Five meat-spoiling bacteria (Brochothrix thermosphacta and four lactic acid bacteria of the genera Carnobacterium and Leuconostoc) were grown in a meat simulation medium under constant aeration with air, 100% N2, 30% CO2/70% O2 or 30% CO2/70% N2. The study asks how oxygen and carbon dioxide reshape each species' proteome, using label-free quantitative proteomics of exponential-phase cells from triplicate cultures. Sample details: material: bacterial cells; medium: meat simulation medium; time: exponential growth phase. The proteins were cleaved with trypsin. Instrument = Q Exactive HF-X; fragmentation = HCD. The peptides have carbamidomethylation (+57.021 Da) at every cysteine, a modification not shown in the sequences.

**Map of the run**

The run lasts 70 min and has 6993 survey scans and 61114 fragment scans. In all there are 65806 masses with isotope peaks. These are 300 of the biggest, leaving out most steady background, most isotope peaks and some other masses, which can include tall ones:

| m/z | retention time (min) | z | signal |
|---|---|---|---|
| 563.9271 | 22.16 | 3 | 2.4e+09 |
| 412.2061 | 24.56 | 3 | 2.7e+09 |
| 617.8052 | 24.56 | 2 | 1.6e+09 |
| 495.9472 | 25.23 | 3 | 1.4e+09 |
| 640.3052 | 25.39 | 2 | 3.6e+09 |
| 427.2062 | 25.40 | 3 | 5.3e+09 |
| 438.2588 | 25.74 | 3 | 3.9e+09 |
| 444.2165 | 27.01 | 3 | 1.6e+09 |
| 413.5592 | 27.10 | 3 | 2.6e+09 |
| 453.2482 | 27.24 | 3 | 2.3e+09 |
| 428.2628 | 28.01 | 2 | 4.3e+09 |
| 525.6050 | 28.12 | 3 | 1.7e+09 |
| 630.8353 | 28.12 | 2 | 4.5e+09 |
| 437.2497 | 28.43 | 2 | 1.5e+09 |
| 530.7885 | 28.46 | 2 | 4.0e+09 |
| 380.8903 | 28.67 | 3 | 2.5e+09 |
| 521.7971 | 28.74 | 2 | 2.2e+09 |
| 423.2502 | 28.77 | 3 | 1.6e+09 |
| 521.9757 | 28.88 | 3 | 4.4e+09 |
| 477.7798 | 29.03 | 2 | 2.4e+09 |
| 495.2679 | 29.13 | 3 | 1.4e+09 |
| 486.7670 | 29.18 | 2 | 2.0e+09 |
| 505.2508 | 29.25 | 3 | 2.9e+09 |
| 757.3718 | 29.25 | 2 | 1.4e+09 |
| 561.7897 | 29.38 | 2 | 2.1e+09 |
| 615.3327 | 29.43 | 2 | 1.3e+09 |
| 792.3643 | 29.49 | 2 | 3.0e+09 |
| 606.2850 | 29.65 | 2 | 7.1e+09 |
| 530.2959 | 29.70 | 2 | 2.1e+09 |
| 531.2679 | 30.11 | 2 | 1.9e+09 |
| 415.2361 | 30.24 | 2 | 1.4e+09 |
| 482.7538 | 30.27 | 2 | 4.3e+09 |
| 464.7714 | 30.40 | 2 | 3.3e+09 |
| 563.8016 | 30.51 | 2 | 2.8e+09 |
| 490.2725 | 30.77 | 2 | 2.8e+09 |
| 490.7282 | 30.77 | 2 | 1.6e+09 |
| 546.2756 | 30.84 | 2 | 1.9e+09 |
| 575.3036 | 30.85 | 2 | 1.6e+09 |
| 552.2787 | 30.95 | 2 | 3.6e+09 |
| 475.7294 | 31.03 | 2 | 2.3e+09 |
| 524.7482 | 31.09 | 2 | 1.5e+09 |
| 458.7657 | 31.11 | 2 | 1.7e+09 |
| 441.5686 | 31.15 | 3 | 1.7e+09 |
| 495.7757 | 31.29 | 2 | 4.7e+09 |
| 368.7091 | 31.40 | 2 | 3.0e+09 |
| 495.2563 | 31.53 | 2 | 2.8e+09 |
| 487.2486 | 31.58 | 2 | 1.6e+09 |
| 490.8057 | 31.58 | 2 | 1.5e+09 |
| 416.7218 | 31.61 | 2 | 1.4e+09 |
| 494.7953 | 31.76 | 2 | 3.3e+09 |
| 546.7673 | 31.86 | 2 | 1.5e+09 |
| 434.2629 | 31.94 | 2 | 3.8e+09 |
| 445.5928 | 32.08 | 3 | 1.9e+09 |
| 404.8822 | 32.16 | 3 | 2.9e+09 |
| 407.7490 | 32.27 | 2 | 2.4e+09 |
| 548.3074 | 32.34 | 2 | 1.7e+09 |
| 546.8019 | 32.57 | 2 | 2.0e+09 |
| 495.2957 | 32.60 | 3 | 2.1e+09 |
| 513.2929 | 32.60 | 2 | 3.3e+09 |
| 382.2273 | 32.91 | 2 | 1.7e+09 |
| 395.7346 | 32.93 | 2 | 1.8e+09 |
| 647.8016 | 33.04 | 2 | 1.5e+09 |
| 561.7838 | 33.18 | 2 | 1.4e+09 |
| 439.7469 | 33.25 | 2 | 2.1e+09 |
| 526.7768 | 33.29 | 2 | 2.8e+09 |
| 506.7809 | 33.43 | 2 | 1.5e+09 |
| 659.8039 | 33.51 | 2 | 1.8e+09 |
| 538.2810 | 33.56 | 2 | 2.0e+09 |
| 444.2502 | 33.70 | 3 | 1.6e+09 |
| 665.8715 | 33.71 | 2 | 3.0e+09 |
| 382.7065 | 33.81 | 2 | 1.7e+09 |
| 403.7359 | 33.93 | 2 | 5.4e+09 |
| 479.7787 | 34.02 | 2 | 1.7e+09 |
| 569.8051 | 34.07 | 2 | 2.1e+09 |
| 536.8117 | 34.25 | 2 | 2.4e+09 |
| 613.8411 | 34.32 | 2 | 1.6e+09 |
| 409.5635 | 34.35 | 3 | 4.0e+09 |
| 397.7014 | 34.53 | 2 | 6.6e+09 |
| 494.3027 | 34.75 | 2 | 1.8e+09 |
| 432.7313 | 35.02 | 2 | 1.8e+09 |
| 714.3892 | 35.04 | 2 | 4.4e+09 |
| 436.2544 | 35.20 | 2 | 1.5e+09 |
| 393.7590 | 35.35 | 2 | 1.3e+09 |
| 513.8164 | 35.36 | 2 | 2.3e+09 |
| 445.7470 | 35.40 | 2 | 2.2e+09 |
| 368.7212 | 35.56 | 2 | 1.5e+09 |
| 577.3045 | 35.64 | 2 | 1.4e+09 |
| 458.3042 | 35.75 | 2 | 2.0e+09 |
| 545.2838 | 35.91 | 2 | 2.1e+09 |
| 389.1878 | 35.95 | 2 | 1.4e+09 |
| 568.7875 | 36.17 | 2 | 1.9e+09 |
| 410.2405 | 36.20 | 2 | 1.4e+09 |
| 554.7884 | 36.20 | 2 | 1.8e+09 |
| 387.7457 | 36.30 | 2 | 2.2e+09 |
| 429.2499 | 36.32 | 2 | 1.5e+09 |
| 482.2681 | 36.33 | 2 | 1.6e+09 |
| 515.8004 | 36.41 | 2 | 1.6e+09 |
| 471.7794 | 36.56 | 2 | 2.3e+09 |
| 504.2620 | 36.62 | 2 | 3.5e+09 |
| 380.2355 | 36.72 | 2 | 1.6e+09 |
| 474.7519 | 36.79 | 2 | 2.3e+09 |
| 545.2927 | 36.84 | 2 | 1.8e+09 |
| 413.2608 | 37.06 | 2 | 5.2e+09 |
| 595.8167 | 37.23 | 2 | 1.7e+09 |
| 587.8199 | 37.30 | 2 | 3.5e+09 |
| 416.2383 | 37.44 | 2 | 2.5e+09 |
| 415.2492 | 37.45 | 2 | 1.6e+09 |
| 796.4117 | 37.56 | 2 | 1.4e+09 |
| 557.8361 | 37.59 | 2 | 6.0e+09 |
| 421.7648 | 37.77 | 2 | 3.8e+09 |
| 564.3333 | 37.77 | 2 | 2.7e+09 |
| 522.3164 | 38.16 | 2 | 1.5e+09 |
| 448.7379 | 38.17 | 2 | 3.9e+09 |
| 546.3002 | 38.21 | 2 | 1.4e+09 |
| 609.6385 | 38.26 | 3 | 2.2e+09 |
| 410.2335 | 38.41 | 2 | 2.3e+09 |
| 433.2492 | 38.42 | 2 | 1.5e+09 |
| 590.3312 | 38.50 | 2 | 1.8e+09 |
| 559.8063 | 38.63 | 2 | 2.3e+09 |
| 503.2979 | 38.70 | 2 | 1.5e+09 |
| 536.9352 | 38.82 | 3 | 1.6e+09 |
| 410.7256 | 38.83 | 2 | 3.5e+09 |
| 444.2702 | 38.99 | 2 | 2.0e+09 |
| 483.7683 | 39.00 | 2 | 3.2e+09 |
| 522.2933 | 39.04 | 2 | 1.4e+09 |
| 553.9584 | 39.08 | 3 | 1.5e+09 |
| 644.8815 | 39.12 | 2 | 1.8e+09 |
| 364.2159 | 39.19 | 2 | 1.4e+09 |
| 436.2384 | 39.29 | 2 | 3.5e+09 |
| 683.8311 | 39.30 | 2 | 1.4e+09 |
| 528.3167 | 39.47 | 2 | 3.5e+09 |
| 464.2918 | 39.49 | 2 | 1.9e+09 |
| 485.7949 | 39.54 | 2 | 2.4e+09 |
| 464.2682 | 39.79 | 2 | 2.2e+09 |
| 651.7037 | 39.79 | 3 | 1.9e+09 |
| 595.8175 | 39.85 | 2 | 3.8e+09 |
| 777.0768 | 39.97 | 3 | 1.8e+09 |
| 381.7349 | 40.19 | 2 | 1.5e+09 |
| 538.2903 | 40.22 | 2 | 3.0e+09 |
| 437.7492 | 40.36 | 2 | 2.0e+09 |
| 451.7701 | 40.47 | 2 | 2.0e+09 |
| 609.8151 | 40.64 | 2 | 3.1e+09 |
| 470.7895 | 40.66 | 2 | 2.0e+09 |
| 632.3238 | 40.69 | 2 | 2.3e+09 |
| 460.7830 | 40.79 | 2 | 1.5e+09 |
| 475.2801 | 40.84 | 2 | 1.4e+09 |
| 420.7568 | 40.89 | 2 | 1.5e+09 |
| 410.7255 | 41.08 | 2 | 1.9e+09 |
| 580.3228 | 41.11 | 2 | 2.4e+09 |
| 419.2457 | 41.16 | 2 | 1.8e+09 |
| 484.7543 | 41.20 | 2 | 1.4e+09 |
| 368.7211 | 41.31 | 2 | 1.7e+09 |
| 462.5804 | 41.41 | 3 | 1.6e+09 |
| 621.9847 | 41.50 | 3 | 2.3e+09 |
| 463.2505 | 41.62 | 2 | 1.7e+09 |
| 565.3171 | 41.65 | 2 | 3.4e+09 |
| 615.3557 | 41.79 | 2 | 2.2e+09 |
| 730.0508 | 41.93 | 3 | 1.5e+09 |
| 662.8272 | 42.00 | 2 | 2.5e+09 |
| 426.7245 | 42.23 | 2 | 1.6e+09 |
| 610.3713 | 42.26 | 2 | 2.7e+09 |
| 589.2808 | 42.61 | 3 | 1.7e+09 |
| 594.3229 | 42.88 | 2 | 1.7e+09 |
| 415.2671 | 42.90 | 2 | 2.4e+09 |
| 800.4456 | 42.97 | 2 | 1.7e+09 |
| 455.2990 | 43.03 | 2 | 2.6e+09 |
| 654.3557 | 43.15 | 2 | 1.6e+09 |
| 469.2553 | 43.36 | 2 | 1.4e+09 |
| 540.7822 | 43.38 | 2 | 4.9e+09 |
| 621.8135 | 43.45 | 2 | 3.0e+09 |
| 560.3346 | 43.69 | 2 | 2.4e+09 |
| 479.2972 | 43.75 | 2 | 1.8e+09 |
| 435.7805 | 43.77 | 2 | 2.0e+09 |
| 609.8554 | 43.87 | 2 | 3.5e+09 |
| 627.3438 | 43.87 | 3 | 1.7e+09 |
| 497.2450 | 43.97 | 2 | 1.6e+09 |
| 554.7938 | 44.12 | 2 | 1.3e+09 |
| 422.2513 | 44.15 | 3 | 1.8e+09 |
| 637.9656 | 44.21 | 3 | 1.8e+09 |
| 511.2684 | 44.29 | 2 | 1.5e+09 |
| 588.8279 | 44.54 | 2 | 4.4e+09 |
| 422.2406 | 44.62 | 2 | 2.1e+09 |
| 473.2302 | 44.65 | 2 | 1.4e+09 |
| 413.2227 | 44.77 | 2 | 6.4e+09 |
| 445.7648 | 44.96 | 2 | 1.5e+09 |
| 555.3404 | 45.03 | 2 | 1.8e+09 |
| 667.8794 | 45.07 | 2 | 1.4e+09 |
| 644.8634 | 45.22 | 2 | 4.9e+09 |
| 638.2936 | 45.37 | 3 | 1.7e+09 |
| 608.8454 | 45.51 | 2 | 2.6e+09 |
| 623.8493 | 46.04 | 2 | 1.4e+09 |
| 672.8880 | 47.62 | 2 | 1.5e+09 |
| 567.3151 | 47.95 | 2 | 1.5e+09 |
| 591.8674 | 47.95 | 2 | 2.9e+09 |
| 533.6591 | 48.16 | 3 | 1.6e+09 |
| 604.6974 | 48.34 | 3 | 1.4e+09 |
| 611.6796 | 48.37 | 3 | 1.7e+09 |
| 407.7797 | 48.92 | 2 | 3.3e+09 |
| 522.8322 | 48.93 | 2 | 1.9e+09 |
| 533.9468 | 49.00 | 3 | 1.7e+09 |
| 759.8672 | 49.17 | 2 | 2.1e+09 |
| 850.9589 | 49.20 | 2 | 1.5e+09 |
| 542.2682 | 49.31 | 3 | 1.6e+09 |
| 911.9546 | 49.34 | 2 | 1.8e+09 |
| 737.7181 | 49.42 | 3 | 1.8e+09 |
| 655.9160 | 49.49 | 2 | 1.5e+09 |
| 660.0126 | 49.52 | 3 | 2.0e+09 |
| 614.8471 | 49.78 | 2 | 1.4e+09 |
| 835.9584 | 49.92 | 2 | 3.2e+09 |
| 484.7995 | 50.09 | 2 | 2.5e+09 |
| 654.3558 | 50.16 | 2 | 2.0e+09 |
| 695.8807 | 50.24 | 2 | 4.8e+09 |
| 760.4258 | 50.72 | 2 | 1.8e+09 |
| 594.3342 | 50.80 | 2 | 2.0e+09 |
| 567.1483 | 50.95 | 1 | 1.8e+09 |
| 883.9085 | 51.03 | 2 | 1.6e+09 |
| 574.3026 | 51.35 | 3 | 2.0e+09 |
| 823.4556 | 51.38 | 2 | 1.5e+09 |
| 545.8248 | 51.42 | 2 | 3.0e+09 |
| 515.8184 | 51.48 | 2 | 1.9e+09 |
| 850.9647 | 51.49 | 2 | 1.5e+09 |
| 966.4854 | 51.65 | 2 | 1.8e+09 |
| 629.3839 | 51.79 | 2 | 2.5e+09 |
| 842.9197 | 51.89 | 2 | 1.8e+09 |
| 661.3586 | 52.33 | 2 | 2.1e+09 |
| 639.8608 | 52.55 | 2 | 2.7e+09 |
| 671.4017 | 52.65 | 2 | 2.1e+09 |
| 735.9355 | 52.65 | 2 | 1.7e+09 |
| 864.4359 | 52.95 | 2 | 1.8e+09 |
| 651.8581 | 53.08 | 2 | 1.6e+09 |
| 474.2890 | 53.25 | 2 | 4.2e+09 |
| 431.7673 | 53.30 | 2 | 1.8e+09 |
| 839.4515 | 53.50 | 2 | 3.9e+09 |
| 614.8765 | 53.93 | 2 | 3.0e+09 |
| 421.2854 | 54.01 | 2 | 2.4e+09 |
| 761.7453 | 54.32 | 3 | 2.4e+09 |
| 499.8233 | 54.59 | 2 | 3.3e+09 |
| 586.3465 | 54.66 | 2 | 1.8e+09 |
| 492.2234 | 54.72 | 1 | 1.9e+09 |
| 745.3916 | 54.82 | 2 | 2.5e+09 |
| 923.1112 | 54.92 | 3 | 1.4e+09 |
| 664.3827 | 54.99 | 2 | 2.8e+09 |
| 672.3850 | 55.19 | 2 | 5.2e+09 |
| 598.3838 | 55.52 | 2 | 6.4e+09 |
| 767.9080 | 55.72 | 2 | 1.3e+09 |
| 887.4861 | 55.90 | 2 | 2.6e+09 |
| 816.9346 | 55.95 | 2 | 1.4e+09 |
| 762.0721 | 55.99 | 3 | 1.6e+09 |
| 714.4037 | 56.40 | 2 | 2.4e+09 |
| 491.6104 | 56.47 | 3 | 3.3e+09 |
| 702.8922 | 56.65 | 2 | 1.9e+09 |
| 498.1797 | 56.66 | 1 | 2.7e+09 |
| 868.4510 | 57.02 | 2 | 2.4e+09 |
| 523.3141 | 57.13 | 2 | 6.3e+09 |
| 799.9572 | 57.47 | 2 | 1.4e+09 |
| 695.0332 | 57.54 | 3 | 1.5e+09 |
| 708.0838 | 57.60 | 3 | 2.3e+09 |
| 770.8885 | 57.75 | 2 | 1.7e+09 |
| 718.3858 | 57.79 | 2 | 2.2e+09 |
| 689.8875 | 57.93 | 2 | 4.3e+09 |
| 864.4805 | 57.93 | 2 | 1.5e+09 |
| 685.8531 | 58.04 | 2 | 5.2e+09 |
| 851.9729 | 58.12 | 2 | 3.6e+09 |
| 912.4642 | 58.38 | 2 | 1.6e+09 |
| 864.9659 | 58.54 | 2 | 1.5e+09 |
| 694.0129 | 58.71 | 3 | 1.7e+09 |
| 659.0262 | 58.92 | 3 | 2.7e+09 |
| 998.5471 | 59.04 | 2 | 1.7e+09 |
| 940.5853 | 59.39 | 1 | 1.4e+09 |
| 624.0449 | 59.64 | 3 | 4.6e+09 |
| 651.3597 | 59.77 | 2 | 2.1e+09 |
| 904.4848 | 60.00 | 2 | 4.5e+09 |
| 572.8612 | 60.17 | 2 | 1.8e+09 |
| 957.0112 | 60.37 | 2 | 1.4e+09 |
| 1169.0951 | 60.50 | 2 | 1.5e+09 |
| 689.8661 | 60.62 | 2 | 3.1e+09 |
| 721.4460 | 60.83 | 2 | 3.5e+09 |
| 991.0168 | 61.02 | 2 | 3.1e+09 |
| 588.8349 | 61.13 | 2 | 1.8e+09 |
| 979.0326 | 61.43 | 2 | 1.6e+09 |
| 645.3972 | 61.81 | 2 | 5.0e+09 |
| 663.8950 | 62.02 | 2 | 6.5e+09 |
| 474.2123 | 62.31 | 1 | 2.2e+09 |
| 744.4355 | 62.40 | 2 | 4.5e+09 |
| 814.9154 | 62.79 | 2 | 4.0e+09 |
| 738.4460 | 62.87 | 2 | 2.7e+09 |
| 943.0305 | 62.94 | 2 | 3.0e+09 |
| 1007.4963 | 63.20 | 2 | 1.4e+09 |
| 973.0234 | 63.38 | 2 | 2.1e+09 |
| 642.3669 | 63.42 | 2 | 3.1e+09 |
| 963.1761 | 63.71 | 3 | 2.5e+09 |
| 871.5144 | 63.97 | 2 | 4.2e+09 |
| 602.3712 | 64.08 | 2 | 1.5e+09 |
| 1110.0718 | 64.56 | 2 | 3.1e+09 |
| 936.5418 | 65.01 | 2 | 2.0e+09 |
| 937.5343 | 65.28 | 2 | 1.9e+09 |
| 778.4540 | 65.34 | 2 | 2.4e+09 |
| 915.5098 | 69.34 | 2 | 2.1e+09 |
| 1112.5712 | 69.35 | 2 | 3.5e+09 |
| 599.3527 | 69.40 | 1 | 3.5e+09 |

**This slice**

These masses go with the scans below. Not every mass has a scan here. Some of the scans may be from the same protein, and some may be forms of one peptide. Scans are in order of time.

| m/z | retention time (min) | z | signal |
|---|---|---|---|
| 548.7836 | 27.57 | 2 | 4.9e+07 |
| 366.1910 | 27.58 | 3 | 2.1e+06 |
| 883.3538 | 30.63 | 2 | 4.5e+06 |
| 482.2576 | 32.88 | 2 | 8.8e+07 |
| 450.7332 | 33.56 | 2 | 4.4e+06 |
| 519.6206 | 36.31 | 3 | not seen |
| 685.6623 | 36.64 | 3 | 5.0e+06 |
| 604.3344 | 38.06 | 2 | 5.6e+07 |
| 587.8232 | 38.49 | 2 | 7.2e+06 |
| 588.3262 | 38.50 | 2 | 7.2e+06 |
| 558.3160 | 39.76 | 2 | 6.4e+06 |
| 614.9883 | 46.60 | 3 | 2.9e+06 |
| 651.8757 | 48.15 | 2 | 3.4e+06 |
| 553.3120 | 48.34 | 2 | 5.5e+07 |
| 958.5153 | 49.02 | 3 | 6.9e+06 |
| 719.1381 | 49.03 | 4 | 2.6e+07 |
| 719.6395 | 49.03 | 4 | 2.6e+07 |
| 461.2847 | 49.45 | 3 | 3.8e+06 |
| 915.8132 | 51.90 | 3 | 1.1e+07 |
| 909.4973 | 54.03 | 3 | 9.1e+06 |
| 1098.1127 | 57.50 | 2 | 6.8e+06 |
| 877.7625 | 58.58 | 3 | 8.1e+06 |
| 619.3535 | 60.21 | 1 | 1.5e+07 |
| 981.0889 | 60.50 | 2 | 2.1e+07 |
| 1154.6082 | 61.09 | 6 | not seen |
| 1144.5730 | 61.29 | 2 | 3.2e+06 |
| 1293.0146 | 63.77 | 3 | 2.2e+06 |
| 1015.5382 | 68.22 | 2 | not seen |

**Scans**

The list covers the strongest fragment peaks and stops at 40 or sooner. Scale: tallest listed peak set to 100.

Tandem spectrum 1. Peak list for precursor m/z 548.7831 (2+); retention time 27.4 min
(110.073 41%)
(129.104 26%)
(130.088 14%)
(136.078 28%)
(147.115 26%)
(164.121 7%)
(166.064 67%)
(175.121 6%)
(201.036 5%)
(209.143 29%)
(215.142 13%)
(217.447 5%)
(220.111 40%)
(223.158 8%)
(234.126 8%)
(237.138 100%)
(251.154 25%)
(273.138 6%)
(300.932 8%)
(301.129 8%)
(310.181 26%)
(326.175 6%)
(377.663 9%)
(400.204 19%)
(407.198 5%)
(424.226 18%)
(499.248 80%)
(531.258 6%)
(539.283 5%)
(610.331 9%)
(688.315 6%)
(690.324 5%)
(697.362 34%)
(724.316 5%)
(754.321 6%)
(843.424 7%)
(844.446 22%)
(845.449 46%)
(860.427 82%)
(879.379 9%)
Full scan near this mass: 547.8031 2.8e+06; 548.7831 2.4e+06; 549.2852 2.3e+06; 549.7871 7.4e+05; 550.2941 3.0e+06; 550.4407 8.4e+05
Suggested sequence: VHYSSVNYK
Confidence in the match: high, 99%
Other possibilities: -
Source protein: Oxidoreductase (CKN69_06780, A0A7Z8CYF0)
Interpreted peaks:
y1 147.115
y2 310.181
y3 424.226
y5 610.331
y6 697.362
y7 860.427
y8^2 499.248
b2 237.138
b3 400.204
y1-18 129.104
y1-17 130.088
y3-17 407.198
a2 209.143
imm H 110.073
imm Y 136.078

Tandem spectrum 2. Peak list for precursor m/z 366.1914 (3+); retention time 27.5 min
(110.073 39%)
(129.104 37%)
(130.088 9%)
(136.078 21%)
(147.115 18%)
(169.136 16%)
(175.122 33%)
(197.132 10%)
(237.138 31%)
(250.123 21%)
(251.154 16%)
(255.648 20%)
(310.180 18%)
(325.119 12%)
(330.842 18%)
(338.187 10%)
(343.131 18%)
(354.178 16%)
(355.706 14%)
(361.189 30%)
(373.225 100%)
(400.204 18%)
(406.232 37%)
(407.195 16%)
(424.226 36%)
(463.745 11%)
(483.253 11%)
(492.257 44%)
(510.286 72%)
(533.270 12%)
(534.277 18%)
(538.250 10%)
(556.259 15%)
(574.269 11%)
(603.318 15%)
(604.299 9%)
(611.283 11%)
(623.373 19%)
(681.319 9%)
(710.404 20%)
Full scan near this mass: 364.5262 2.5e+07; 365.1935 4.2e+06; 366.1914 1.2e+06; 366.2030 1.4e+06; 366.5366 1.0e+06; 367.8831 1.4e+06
The same neutral mass as scan 1, in a different charge state and at about the same time. Recurring here: scan 1's b2, b3, y1, y2 and y3.
Suggested sequence: VHYSSVNYK
Confidence in the match: high, 99%
Other possibilities: -
Source protein: Oxidoreductase (CKN69_06780, A0A7Z8CYF0)
Interpreted peaks:
y1 147.115
y2 310.180
y3 424.226
b2 237.138
b3 400.204
b5 574.269
y1-18 129.104
y1-17 130.088
y3-17 407.195
b5-18 556.259
imm H 110.073
imm Y 136.078
Probably mixed in: IGDTSIHPTR, 3+, precursor 366.20. Ions: y1 175.122, y3 373.225, y4 510.286, y5 623.373, y6 710.404

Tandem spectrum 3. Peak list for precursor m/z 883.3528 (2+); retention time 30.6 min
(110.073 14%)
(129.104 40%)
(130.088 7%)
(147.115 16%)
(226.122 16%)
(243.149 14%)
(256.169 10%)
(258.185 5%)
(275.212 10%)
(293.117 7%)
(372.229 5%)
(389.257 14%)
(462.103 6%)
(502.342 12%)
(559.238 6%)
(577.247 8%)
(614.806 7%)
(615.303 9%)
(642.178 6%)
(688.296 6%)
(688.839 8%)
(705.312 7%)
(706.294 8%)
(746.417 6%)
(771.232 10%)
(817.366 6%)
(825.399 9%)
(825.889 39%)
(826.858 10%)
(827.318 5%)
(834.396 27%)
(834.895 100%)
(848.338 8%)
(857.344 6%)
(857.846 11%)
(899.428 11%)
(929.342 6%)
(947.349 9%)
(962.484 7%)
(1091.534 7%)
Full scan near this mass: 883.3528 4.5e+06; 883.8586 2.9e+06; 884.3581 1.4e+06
Suggested sequence: no peptide assigned

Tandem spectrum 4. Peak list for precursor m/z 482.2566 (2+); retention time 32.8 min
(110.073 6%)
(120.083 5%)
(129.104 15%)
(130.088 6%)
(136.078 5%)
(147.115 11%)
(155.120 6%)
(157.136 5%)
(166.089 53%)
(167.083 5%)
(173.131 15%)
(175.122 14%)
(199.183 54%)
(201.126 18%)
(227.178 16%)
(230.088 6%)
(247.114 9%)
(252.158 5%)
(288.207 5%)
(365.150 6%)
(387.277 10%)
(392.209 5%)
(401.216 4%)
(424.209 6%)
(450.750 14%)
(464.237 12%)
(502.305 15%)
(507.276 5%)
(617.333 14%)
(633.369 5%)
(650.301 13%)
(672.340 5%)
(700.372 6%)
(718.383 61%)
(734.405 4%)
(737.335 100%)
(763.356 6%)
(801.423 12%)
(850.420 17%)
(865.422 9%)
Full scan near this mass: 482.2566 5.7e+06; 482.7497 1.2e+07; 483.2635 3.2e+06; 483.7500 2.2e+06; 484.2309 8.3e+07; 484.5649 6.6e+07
Suggested sequence: ILSGEMTGR
Confidence in the match: high, 99%
Other possibilities: -
Source protein: Oxidoreductase (CKN69_06780, A0A7Z8CYF0)
Interpreted peaks:
y1 175.122
y4 464.237
y6 650.301
y7 737.335
y8 850.420
b2 227.178
a2 199.183

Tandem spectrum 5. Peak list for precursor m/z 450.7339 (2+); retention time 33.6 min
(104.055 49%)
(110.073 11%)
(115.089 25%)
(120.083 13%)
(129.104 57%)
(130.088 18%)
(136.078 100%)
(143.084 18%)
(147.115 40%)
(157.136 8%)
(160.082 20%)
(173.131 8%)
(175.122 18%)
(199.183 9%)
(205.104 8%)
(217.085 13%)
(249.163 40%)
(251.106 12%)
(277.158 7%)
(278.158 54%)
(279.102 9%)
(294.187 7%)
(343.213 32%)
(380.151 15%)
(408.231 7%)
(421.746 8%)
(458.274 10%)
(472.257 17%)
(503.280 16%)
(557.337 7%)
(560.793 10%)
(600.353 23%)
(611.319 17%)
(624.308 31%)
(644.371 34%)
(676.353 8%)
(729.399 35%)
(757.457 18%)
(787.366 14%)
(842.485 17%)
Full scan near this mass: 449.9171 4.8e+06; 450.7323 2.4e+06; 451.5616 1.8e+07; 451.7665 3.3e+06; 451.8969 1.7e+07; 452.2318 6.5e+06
Suggested sequence: LYSENFK
Confidence in the match: high, 99%
Other possibilities: -
Source protein: Galactokinase (galK, A0A7Z8CZ89)
Interpreted peaks:
y1 147.115
y2 294.187
y3 408.231
y5 624.308
y6 787.366
b2 277.158
y1-18 129.104
y1-17 130.088
a2 249.163
internal-YSE 380.151
imm F 120.083
imm Y 136.078
Probably mixed in: MTDYLEKEPAR, 3+, precursor 451.56. Ions: y1 175.122, y3 343.213, y4 472.257, y5 600.353, y6 729.399, y7 842.485

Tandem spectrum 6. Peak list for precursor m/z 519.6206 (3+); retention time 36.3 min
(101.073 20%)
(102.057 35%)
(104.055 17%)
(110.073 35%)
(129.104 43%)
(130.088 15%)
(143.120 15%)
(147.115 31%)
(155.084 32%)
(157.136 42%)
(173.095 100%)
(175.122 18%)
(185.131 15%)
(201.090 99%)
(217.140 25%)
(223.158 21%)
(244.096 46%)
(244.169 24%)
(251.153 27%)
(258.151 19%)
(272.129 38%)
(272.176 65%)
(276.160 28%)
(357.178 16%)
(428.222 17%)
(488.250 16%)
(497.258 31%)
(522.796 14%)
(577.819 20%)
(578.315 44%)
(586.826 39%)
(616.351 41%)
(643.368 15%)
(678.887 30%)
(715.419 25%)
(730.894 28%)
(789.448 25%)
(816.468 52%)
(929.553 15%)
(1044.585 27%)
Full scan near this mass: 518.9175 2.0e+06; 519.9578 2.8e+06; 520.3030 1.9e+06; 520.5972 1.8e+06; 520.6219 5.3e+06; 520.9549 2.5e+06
Suggested sequence: AEAIQDITVSKEPR
Confidence in the match: high, 99%
Other possibilities: -
Source protein: DNA repair protein RadA (radA, A0A5F0MG94)
Interpreted peaks:
y1 175.122
y2 272.176
y5 616.351
y6 715.419
y7 816.468
y8 929.553
y9 1044.585
y9^2 522.796
y10^2 586.826
y11^2 643.368
y12^2 678.887
b2 201.090
b3 272.129
y10-18^2 577.819
y10-17^2 578.315
a2 173.095
internal-AI-28 157.136
internal-AI 185.131
internal-QD 244.096
internal-KE 258.151
internal-AIQD 428.222
imm Q 101.073
imm E 102.057

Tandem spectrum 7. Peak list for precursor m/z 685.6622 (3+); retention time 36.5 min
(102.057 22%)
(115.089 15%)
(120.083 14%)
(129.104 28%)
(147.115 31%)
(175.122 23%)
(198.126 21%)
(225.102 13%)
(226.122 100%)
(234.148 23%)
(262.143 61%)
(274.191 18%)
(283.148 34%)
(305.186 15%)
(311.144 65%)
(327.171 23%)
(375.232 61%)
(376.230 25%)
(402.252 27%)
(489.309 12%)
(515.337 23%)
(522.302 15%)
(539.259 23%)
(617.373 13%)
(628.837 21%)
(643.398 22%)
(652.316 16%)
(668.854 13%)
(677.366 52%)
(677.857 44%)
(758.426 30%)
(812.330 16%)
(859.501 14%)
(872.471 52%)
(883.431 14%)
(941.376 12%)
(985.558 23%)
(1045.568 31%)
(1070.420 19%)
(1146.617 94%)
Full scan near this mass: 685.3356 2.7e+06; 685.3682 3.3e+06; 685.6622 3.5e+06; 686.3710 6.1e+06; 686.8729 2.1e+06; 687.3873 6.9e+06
Suggested sequence: unassigned

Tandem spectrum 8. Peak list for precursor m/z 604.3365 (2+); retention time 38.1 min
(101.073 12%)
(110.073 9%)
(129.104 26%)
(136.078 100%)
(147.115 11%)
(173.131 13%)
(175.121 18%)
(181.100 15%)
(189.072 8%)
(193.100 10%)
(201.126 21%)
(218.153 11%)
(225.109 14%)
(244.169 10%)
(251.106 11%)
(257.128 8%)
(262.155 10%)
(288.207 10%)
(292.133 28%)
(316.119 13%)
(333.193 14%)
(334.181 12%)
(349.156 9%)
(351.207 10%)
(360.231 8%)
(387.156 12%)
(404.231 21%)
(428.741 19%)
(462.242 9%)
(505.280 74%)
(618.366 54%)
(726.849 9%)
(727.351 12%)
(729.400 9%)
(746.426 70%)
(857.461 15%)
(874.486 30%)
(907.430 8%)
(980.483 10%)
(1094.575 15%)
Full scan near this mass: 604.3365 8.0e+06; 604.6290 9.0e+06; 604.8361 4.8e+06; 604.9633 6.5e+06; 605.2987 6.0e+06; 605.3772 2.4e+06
Suggested sequence: LGYQQITAASR
Confidence in the match: high, 99%
Other possibilities: -
Source protein: Oxidoreductase (CKN69_06780, A0A7Z8CYF0)
Interpreted peaks:
y1 175.121
y2 262.155
y3 333.193
y4 404.231
y5 505.280
y6 618.366
y7 746.426
y8 874.486
y10 1094.575
b3 334.181
b4 462.242
y7-17 729.400
y8-18^2 428.741
b8-18 857.461
internal-QQ 257.128
internal-YQ 292.133
internal-GYQ 349.156
imm Q 101.073
imm Y 136.078

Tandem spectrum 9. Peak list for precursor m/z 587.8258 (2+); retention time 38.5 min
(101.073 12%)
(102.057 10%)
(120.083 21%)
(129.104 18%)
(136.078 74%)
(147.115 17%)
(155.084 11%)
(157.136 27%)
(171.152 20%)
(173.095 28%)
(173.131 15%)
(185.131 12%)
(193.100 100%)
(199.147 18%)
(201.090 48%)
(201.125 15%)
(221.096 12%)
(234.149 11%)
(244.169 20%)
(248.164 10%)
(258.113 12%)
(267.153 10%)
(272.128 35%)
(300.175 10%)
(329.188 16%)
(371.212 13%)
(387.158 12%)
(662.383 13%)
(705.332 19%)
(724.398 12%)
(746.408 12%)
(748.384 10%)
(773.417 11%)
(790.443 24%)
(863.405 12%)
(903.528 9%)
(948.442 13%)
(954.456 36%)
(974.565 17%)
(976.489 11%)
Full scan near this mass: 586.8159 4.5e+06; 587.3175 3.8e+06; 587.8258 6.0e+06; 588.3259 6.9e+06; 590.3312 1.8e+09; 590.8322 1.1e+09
Compared with scan 6, this peptide measures about 382.20 Da lighter. The peaks in common include scan 6's b2 and b3. Moved by the same mass: scan 6's y5 to 234.149 (y2 here), y9 to 662.383 (y6 here).
Suggested sequence: AEAIQDITVSK
Confidence in the match: high, 99%
Other possibilities: -
Source protein: DNA repair protein RadA (radA, A0A5F0MG94)
Interpreted peaks:
y1 147.115
y2 234.149
y6 662.383
y7 790.443
y8 903.528
y9 974.565
b2 201.090
b3 272.128
y1-18 129.104
y7-17 773.417
a2 173.095
imm Q 101.073
imm E 102.057

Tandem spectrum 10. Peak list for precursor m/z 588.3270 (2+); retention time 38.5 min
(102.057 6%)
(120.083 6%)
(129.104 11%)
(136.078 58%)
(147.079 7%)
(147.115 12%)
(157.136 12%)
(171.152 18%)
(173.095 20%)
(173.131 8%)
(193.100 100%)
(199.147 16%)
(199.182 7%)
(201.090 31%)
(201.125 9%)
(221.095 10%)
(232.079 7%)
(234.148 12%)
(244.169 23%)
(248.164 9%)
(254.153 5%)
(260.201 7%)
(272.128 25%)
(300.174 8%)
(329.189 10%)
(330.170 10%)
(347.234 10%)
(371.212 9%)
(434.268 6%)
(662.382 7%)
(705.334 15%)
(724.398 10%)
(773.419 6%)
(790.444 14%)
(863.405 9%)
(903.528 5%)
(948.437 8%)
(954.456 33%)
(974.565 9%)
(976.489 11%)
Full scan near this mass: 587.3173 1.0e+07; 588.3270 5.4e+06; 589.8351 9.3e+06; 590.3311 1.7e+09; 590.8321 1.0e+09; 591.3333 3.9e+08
Suggested sequence: AEAIQDITVSK at M+1
Confidence in the match: high, 99%
Other possibilities: -
Source protein: DNA repair protein RadA (radA, A0A5F0MG94)
Interpreted peaks:
y1 147.115
y2 234.148
y4 434.268
y6 662.382
y7 790.444
y8 903.528
y9 974.565
b2 201.090
b3 272.128
y1-18 129.104
y7-17 773.419
a2 173.095
internal-DIT 330.170
imm E 102.057

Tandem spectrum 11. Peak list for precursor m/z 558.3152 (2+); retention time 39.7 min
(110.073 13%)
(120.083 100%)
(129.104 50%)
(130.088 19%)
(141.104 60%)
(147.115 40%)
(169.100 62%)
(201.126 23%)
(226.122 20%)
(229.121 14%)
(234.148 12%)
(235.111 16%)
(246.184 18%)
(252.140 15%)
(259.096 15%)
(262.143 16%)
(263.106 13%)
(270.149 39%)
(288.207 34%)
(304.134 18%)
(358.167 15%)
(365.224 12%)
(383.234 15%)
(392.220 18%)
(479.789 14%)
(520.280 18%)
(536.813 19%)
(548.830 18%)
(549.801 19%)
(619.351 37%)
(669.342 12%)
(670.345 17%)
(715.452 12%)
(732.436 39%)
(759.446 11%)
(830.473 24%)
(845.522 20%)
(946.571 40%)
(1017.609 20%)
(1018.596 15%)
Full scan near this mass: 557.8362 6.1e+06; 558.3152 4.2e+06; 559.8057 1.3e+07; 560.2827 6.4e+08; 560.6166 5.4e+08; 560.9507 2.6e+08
Suggested sequence: none found

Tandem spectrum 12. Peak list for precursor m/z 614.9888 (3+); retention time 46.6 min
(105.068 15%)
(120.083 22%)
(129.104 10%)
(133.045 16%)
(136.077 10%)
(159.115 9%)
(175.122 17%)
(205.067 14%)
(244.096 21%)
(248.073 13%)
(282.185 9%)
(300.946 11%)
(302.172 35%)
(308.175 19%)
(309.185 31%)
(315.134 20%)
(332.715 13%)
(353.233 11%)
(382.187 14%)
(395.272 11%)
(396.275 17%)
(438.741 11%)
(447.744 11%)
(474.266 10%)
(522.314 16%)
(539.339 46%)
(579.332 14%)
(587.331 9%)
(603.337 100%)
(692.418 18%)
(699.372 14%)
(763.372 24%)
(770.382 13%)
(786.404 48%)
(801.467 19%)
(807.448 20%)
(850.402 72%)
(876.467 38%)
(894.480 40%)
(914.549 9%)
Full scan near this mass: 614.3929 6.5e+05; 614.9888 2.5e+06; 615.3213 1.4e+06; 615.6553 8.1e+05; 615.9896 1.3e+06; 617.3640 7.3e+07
Suggested sequence: GIHLTGIDSVSCPM[Oxidation]ALR
Confidence in the match: high, 99%
Other possibilities: -
Source protein: Oxidoreductase (CKN69_06780, A0A7Z8CYF0)
Interpreted peaks:
y1 175.122
y5 603.337
y5^2 302.172
y6 763.372
y6^2 382.187
y7 850.402
b3 308.175
b5 522.314
b6 579.332
b7 692.418
b8 807.448
b9 894.480
b9^2 447.744
y5-64 539.339
y6-64 699.372
y7-64 786.404
b9-18 876.467
b9-18^2 438.741
internal-SC 248.073
imm C(cam) 133.045
Probably mixed in: NEALTILNNAR, 2+, precursor 614.84. Ions: b2 244.096, b3 315.134, y5 587.331, y7 801.467, y8 914.549

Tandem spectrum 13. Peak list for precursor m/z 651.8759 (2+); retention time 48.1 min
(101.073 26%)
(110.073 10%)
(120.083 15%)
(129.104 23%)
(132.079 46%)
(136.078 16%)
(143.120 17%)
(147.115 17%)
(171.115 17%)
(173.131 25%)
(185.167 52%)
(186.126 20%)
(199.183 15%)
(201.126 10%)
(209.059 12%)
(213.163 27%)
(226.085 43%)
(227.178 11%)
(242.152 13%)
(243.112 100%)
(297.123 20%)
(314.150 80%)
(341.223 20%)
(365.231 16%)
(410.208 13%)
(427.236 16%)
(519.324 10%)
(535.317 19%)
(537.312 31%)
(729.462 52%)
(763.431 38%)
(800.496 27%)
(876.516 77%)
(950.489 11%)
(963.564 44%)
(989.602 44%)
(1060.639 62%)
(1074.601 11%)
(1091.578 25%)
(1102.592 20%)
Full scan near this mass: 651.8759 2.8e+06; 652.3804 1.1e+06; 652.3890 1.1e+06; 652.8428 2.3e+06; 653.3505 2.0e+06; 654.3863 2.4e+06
Suggested sequence: NQAILLDTSSLK
Confidence in the match: high, 99%
Other possibilities: -
Source protein: Galactokinase (galK, A0A7Z8CZ89)
Interpreted peaks:
y1 147.115
y5 535.317
y7 763.431
y8 876.516
y9 989.602
y10 1060.639
b2 243.112
b3 314.150
b4 427.236
y1-18 129.104
b2-17 226.085
b3-17 297.123
b4-17 410.208
internal-SL-28 173.131
internal-IL-28 199.183
internal-SL 201.126
internal-IL 227.178
imm Q 101.073

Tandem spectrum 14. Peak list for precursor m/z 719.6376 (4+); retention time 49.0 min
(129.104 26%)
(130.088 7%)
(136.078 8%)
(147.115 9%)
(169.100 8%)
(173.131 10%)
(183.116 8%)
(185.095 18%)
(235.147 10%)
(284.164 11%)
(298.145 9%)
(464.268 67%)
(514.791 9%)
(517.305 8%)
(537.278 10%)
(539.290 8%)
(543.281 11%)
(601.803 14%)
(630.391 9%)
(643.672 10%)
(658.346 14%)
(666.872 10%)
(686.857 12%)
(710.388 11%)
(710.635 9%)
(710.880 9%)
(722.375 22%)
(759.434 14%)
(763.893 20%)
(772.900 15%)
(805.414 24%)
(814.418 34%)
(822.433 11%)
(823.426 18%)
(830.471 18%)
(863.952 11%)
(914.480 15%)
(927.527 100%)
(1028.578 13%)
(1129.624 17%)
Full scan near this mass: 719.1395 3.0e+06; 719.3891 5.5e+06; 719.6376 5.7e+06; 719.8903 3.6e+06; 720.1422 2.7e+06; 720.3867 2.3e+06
Suggested sequence: KATASTDYLHNIGATTVTTPAELQLEK at M+2
Confidence in the match: high, 99%
Other possibilities: -
Source protein: Oxidoreductase (CKN69_06780, A0A7Z8CYF0)
Interpreted peaks:
y1 147.115
y4 517.305
y5 630.391
y6 759.434
y7 830.471
y8 927.527
y8^2 464.268
y9 1028.578
y9^2 514.791
y10 1129.624
b11^2 601.803
b12^2 658.346
b13^2 686.857
b14^2 722.375
b15^2 772.900
b16^2 823.426
y1-18 129.104
y1-17 130.088
b2-17 183.116
b3-17 284.164
b6-17 543.281
b15-18^2 763.893
b16-18^2 814.418
b17-18^2 863.952
b18-18^2 914.480
internal-PA 169.100
internal-PAE 298.145
internal-PAELQ 539.290
imm Y 136.078

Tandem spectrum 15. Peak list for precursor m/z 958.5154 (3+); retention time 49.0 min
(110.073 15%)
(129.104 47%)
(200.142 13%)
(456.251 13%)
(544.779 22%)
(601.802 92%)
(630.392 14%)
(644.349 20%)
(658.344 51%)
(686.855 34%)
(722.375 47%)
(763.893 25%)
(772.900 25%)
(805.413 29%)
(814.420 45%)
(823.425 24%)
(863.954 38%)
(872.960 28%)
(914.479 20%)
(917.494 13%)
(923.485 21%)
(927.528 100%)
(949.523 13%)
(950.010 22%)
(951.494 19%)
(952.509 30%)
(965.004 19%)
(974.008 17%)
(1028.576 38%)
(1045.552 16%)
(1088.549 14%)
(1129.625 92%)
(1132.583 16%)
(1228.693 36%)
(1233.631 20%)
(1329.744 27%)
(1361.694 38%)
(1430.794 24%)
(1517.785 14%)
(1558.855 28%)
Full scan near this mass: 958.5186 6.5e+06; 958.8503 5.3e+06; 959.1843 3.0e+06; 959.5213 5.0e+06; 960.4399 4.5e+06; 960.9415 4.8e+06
Suggested sequence: KATASTDYLHNIGATTVTTPAELQLEK
Confidence in the match: high, 99%
Other possibilities: -
Source protein: Oxidoreductase (CKN69_06780, A0A7Z8CYF0)
Interpreted peaks:
y5 630.392
y8 927.528
y9 1028.576
y10 1129.625
y11 1228.693
y12 1329.744
y13 1430.794
y15 1558.855
b2 200.142
b9 951.494
b10 1088.549
b10^2 544.779
b11^2 601.802
b12^2 658.344
b13^2 686.855
b14^2 722.375
b15^2 772.900
b16^2 823.425
b17^2 872.960
b18^2 923.485
b19^2 974.008
y1-18 129.104
b15-18^2 763.893
b16-18^2 814.420
b17-18^2 863.954
b18-18^2 914.479
b19-18^2 965.004
prec-18^3 952.509
imm H 110.073

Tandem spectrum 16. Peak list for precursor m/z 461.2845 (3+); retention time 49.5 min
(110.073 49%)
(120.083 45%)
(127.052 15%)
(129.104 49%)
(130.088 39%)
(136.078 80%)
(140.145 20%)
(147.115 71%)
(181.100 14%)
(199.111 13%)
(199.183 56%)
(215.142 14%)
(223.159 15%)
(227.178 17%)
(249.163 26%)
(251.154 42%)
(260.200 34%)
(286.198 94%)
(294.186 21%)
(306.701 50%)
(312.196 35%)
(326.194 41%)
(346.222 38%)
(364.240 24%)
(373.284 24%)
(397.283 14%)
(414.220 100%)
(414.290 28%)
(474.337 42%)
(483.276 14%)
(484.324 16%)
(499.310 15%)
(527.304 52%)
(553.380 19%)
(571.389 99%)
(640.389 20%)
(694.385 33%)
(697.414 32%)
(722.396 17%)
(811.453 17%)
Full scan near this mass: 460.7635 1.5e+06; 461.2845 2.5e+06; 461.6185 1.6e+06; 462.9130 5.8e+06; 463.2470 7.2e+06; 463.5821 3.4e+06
Suggested sequence: YLHLIGNPTLIK
Confidence in the match: high, 99%
Other possibilities: -
Source protein: Galactokinase (galK, A0A7Z8CZ89)
Interpreted peaks:
y1 147.115
y2 260.200
y3 373.284
y4 474.337
y5 571.389
y5^2 286.198
b3 414.220
b4 527.304
b5 640.389
b6 697.414
b7 811.453
y1-18 129.104
y1-17 130.088
y5-18 553.380
a2 249.163
a4 499.310
internal-PT-18 181.100
internal-PT 199.111
internal-LI-28 199.183
internal-TL 215.142
internal-LH-28 223.159
internal-LI 227.178
internal-LH 251.154
internal-PTL-18 294.186
internal-PTL 312.196
internal-LHL 364.240
imm H 110.073
imm Y 136.078

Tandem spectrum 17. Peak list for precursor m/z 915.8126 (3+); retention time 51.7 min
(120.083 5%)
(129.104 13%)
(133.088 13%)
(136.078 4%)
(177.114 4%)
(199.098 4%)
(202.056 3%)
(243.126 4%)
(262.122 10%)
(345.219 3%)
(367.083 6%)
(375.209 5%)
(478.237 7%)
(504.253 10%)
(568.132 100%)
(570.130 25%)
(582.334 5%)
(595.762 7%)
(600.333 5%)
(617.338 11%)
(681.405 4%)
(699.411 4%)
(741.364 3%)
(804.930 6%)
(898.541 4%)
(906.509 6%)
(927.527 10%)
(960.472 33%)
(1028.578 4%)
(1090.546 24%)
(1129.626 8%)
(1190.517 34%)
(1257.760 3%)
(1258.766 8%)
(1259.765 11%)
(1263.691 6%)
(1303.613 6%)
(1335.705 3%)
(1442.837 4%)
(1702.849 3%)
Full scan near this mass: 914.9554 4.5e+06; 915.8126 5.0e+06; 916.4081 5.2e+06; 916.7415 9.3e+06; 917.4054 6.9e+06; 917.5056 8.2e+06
Against scan 15, the neutral mass is about 128.11 Da lighter. The peaks in common include that scan's y8, y9 and y10.
Suggested sequence: ATASTDYLHNIGATTVTTPAELQLEK
Confidence in the match: low, 60%
Other possibilities: -
Source protein: Oxidoreductase (CKN69_06780, A0A7Z8CYF0), if the peptide is right
Interpreted peaks:
y8 927.527
y9 1028.578
y10 1129.626
imm Y 136.078

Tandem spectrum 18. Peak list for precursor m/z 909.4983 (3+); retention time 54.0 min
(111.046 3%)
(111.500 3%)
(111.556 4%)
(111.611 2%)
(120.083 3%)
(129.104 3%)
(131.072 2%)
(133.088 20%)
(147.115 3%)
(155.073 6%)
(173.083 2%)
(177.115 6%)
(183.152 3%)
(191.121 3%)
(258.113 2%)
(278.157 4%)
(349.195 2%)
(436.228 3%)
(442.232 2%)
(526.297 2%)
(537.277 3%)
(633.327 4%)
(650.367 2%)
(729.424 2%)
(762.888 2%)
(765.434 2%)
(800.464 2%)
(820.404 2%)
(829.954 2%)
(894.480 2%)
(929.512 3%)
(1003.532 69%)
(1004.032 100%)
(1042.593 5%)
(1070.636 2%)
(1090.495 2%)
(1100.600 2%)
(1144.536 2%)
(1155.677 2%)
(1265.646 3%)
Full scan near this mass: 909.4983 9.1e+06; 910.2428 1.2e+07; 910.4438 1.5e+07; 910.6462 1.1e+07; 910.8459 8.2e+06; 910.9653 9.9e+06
Suggested sequence: no reliable match

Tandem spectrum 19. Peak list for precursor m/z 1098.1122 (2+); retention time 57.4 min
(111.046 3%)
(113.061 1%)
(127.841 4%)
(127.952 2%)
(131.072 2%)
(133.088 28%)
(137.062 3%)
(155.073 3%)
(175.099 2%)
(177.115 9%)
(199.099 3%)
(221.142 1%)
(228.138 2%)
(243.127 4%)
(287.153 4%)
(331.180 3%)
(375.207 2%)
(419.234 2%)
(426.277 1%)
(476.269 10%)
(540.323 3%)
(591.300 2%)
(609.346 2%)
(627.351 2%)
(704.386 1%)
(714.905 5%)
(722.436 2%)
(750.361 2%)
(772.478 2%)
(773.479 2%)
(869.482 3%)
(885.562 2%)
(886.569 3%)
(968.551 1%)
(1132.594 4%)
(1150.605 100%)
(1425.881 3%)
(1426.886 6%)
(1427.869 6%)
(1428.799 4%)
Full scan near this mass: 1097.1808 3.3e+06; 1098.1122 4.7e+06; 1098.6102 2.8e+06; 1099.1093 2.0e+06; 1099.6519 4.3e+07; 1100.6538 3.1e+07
Suggested sequence: no reliable match

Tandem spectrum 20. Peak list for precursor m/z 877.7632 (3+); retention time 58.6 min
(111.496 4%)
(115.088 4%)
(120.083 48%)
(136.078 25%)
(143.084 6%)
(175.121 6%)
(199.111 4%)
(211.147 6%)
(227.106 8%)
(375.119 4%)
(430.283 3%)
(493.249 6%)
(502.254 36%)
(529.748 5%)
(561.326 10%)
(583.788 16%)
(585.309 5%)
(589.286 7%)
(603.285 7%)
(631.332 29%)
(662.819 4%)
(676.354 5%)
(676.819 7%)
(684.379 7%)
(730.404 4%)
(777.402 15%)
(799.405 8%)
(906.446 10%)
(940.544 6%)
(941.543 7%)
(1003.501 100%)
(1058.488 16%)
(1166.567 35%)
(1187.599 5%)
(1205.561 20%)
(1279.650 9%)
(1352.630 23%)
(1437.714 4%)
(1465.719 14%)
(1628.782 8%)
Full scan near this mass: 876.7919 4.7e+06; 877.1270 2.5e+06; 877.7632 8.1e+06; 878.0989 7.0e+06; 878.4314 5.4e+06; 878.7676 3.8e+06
Suggested sequence: ADRLEVN[Deamidated]GSDFFIYPETDMAAIR
Confidence in the match: high, 99%
Other possibilities: -
Source protein: DNA repair protein RadA (radA, A0A5F0MG94)
Interpreted peaks:
y1 175.121
y4 430.283
y5 561.326
y6 676.354
y7 777.402
y8 906.446
y9 1003.501
y9^2 502.254
y10 1166.567
y10^2 583.788
y11 1279.650
b5 585.309
b6 684.379
b7 799.405
b10 1058.488
b10^2 529.748
b11 1205.561
b11^2 603.285
b12 1352.630
b12^2 676.819
b13 1465.719
b14 1628.782
y9-18^2 493.249
a13 1437.714
internal-AA-28 115.088
internal-AA 143.084
internal-PE-28 199.111
internal-PE 227.106
internal-N[Deamidated]GSD 375.119
imm F 120.083
imm Y 136.078

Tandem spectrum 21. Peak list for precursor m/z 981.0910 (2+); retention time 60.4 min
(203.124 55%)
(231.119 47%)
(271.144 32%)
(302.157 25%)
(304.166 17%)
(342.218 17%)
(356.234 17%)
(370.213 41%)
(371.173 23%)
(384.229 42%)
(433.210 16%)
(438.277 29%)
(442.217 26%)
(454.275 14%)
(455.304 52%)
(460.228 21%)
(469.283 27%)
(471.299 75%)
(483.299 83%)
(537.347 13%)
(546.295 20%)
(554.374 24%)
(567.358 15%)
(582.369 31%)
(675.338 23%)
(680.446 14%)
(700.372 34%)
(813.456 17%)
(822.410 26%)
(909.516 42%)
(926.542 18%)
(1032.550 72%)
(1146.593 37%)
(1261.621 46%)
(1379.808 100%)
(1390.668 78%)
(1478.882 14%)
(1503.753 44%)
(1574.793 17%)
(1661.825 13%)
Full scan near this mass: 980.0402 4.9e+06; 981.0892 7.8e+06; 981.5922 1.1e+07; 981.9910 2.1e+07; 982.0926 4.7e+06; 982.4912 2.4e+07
Suggested sequence: VLGGGVVPGSLVLIGGDPGIGK
Confidence in the match: fairly high, 90%
Other possibilities: -
Source protein: DNA repair protein RadA (radA, A0A5F0MG94)
Interpreted peaks:
y5 471.299
y8 700.372
y9 813.456
y10 926.542
y15 1379.808
y16 1478.882
b5 384.229
b6 483.299
b7 582.369
y4-18 356.234
y5-17 454.275
y10-17 909.516
a6 455.304
a7 554.374
internal-GGGV 271.144
internal-PGSLVL 567.358

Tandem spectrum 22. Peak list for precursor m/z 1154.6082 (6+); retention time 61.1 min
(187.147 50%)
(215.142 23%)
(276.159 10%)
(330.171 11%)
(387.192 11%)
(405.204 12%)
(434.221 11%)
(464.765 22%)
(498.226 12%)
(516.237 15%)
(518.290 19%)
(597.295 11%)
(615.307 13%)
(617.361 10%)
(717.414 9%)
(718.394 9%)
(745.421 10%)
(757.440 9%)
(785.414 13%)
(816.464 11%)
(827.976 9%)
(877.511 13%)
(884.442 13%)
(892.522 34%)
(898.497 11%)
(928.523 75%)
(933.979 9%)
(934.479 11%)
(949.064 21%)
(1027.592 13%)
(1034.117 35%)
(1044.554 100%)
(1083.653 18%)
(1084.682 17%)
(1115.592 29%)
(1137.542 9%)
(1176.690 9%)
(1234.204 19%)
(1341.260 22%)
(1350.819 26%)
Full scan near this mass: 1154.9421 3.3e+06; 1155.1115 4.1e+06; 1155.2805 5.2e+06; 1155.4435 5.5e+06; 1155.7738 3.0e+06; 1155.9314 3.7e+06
Suggested sequence: unknown

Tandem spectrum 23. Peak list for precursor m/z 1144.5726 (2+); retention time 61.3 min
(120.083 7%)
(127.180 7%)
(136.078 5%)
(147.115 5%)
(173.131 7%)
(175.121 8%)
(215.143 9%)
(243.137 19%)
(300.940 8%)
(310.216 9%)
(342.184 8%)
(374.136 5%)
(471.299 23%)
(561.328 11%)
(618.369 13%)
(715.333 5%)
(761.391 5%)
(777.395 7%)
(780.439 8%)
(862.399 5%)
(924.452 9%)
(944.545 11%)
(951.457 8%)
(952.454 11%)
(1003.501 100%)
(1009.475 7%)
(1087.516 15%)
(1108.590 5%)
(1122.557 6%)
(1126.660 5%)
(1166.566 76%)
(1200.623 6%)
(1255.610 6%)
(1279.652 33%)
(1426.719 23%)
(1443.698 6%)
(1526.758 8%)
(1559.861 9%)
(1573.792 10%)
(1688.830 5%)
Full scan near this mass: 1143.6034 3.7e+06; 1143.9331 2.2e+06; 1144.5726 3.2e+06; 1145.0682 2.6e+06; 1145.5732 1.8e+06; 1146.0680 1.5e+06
Relative to scan 20, this peptide measures about 343.14 Da lighter. The peaks in common include scan 20's y1, y5, y7, y9, y10 and y11. Moved by the same mass: scan 20's b10 to 715.333 (b7 here), b12 to 1009.475 (b9 here), b13 to 1122.557 (b10 here).
Suggested sequence: LEVNGSDFFIYPETDMAAIR
Confidence in the match: fairly high, 90%
Other possibilities: -
Source protein: DNA repair protein RadA (radA, A0A5F0MG94)
Interpreted peaks:
y1 175.121
y5 561.328
y7 777.395
y9 1003.501
y10 1166.566
y11 1279.652
y12 1426.719
y13 1573.792
y14 1688.830
b2 243.137
b7 715.333
b8 862.399
b9 1009.475
b10 1122.557
a2 215.143
internal-NGSD 374.136
imm F 120.083
imm Y 136.078

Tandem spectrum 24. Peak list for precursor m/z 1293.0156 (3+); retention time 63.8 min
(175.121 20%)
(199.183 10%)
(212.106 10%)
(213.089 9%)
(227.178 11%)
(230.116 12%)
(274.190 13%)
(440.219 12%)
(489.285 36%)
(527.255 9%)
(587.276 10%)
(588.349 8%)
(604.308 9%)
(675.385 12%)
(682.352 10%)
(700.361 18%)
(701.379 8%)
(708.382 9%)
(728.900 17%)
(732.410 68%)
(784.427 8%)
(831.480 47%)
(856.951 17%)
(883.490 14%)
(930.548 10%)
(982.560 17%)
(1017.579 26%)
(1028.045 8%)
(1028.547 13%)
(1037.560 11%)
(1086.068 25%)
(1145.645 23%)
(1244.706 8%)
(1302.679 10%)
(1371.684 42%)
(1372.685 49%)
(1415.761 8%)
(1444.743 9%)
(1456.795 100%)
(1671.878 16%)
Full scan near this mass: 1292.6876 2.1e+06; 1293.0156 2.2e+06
Suggested sequence: QTIEDIKPDYVIIDSIQTMSQPDVQSVVGSVSQVR at M+2
Confidence in the match: fairly high, 95%
Other possibilities: -
Source protein: DNA repair protein RadA (radA, A0A5F0MG94)
Interpreted peaks:
y1 175.121
y2 274.190
y4 489.285
y5 588.349
y6 675.385
y7 732.410
y8 831.480
y9 930.548
y10 1017.579
y11 1145.645
y12 1244.706
y14 1456.795
y14^2 728.900
y16 1671.878
b2 230.116
b5 587.276
b6 700.361
b11 1302.679
b12 1415.761
b12^2 708.382
b2-18 212.106
b2-17 213.089
b6-18 682.352
b15-18^2 856.951
b18-18^2 1028.045
b18-17^2 1028.547
internal-II-28 199.183
internal-II 227.178
internal-QPDV 440.219
internal-PDVQS 527.255

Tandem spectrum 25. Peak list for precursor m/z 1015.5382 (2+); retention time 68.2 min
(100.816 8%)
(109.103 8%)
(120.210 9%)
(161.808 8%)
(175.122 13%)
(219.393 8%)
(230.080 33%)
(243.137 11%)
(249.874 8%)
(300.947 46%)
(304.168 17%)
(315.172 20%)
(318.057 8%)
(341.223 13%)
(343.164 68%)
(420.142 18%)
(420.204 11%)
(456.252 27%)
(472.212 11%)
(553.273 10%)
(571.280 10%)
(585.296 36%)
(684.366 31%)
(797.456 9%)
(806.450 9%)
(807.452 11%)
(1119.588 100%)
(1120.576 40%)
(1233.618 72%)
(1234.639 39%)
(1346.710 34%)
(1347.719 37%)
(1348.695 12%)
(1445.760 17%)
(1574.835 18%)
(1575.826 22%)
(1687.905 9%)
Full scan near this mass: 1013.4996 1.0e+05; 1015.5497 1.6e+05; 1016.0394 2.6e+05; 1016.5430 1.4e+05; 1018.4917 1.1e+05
Suggested sequence: DGGLIEVLNPSELFLEER
Confidence in the match: high, 99%
Other possibilities: -
Source protein: DNA repair protein RadA (radA, A0A5F0MG94)
Interpreted peaks:
y1 175.122
y2 304.168
y6 806.450
y9 1119.588
y10 1233.618
y11 1346.710
y12 1445.760
y13 1574.835
y14 1687.905
b3 230.080
b4 343.164
b5 456.252
b6 585.296
b7 684.366
b8 797.456
a4 315.172
internal-IE 243.137
internal-GGLI 341.223
y11 isotope 1347.719
y13 isotope 1575.826

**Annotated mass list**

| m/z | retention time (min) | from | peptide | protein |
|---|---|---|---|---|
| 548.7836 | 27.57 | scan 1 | VHYSSVNYK | Oxidoreductase (A0A7Z8CYF0) |
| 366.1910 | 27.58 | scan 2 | VHYSSVNYK | Oxidoreductase (A0A7Z8CYF0) |
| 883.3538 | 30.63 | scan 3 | unassigned | - |
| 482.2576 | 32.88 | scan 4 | ILSGEMTGR | Oxidoreductase (A0A7Z8CYF0) |
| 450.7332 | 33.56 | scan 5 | LYSENFK | galK |
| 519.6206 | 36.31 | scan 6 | AEAIQDITVSKEPR | radA |
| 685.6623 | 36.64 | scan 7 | unassigned | - |
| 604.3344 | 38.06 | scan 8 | LGYQQITAASR | Oxidoreductase (A0A7Z8CYF0) |
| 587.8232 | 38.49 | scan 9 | AEAIQDITVSK | radA |
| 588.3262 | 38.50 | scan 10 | AEAIQDITVSK at M+1 | radA |
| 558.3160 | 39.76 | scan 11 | unassigned | - |
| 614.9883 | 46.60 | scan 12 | GIHLTGIDSVSCPM[Oxidation]ALR | Oxidoreductase (A0A7Z8CYF0) |
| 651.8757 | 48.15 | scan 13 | NQAILLDTSSLK | galK |
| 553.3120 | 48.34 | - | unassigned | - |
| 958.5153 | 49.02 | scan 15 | KATASTDYLHNIGATTVTTPAELQLEK | Oxidoreductase (A0A7Z8CYF0) |
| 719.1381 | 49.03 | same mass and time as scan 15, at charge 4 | KATASTDYLHNIGATTVTTPAELQLEK | Oxidoreductase (A0A7Z8CYF0) |
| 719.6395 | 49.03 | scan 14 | KATASTDYLHNIGATTVTTPAELQLEK at M+2 | Oxidoreductase (A0A7Z8CYF0) |
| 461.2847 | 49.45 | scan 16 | YLHLIGNPTLIK | galK |
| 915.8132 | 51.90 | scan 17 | ATASTDYLHNIGATTVTTPAELQLEK (uncertain) | Oxidoreductase (A0A7Z8CYF0), if the peptide is right |
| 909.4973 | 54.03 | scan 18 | unassigned | - |
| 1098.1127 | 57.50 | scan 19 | unassigned | - |
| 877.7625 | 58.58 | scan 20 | ADRLEVN[Deamidated]GSDFFIYPETDMAAIR | radA |
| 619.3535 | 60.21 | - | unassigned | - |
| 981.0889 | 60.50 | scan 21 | VLGGGVVPGSLVLIGGDPGIGK | radA |
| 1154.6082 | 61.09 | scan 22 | unassigned | - |
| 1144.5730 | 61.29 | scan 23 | LEVNGSDFFIYPETDMAAIR | radA |
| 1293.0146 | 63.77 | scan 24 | QTIEDIKPDYVIIDSIQTMSQPDVQSVVGSVSQVR at M+2 | radA |
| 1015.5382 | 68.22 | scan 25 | DGGLIEVLNPSELFLEER | radA |

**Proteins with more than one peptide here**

- Scans 1, 2, 4, 8, 12, 14 and 15: 5 peptides of Oxidoreductase (CKN69_06780, A0A7Z8CYF0). These scans cover residues 44-52, 179-216, 272-288 and 324-332 of its 338 residues. Scan 17 may belong here too.
- Scans 5, 13 and 16: 3 peptides of Galactokinase (galK, A0A7Z8CZ89). These scans cover residues 64-70, 183-194 and 257-268 of its 387 residues.
- Scans 6, 9, 10, 20, 21, 23, 24 and 25: 7 peptides of DNA repair protein RadA (radA, A0A5F0MG94). These scans cover residues 58-71, 82-103, 137-194 and 270-287 of its 458 residues.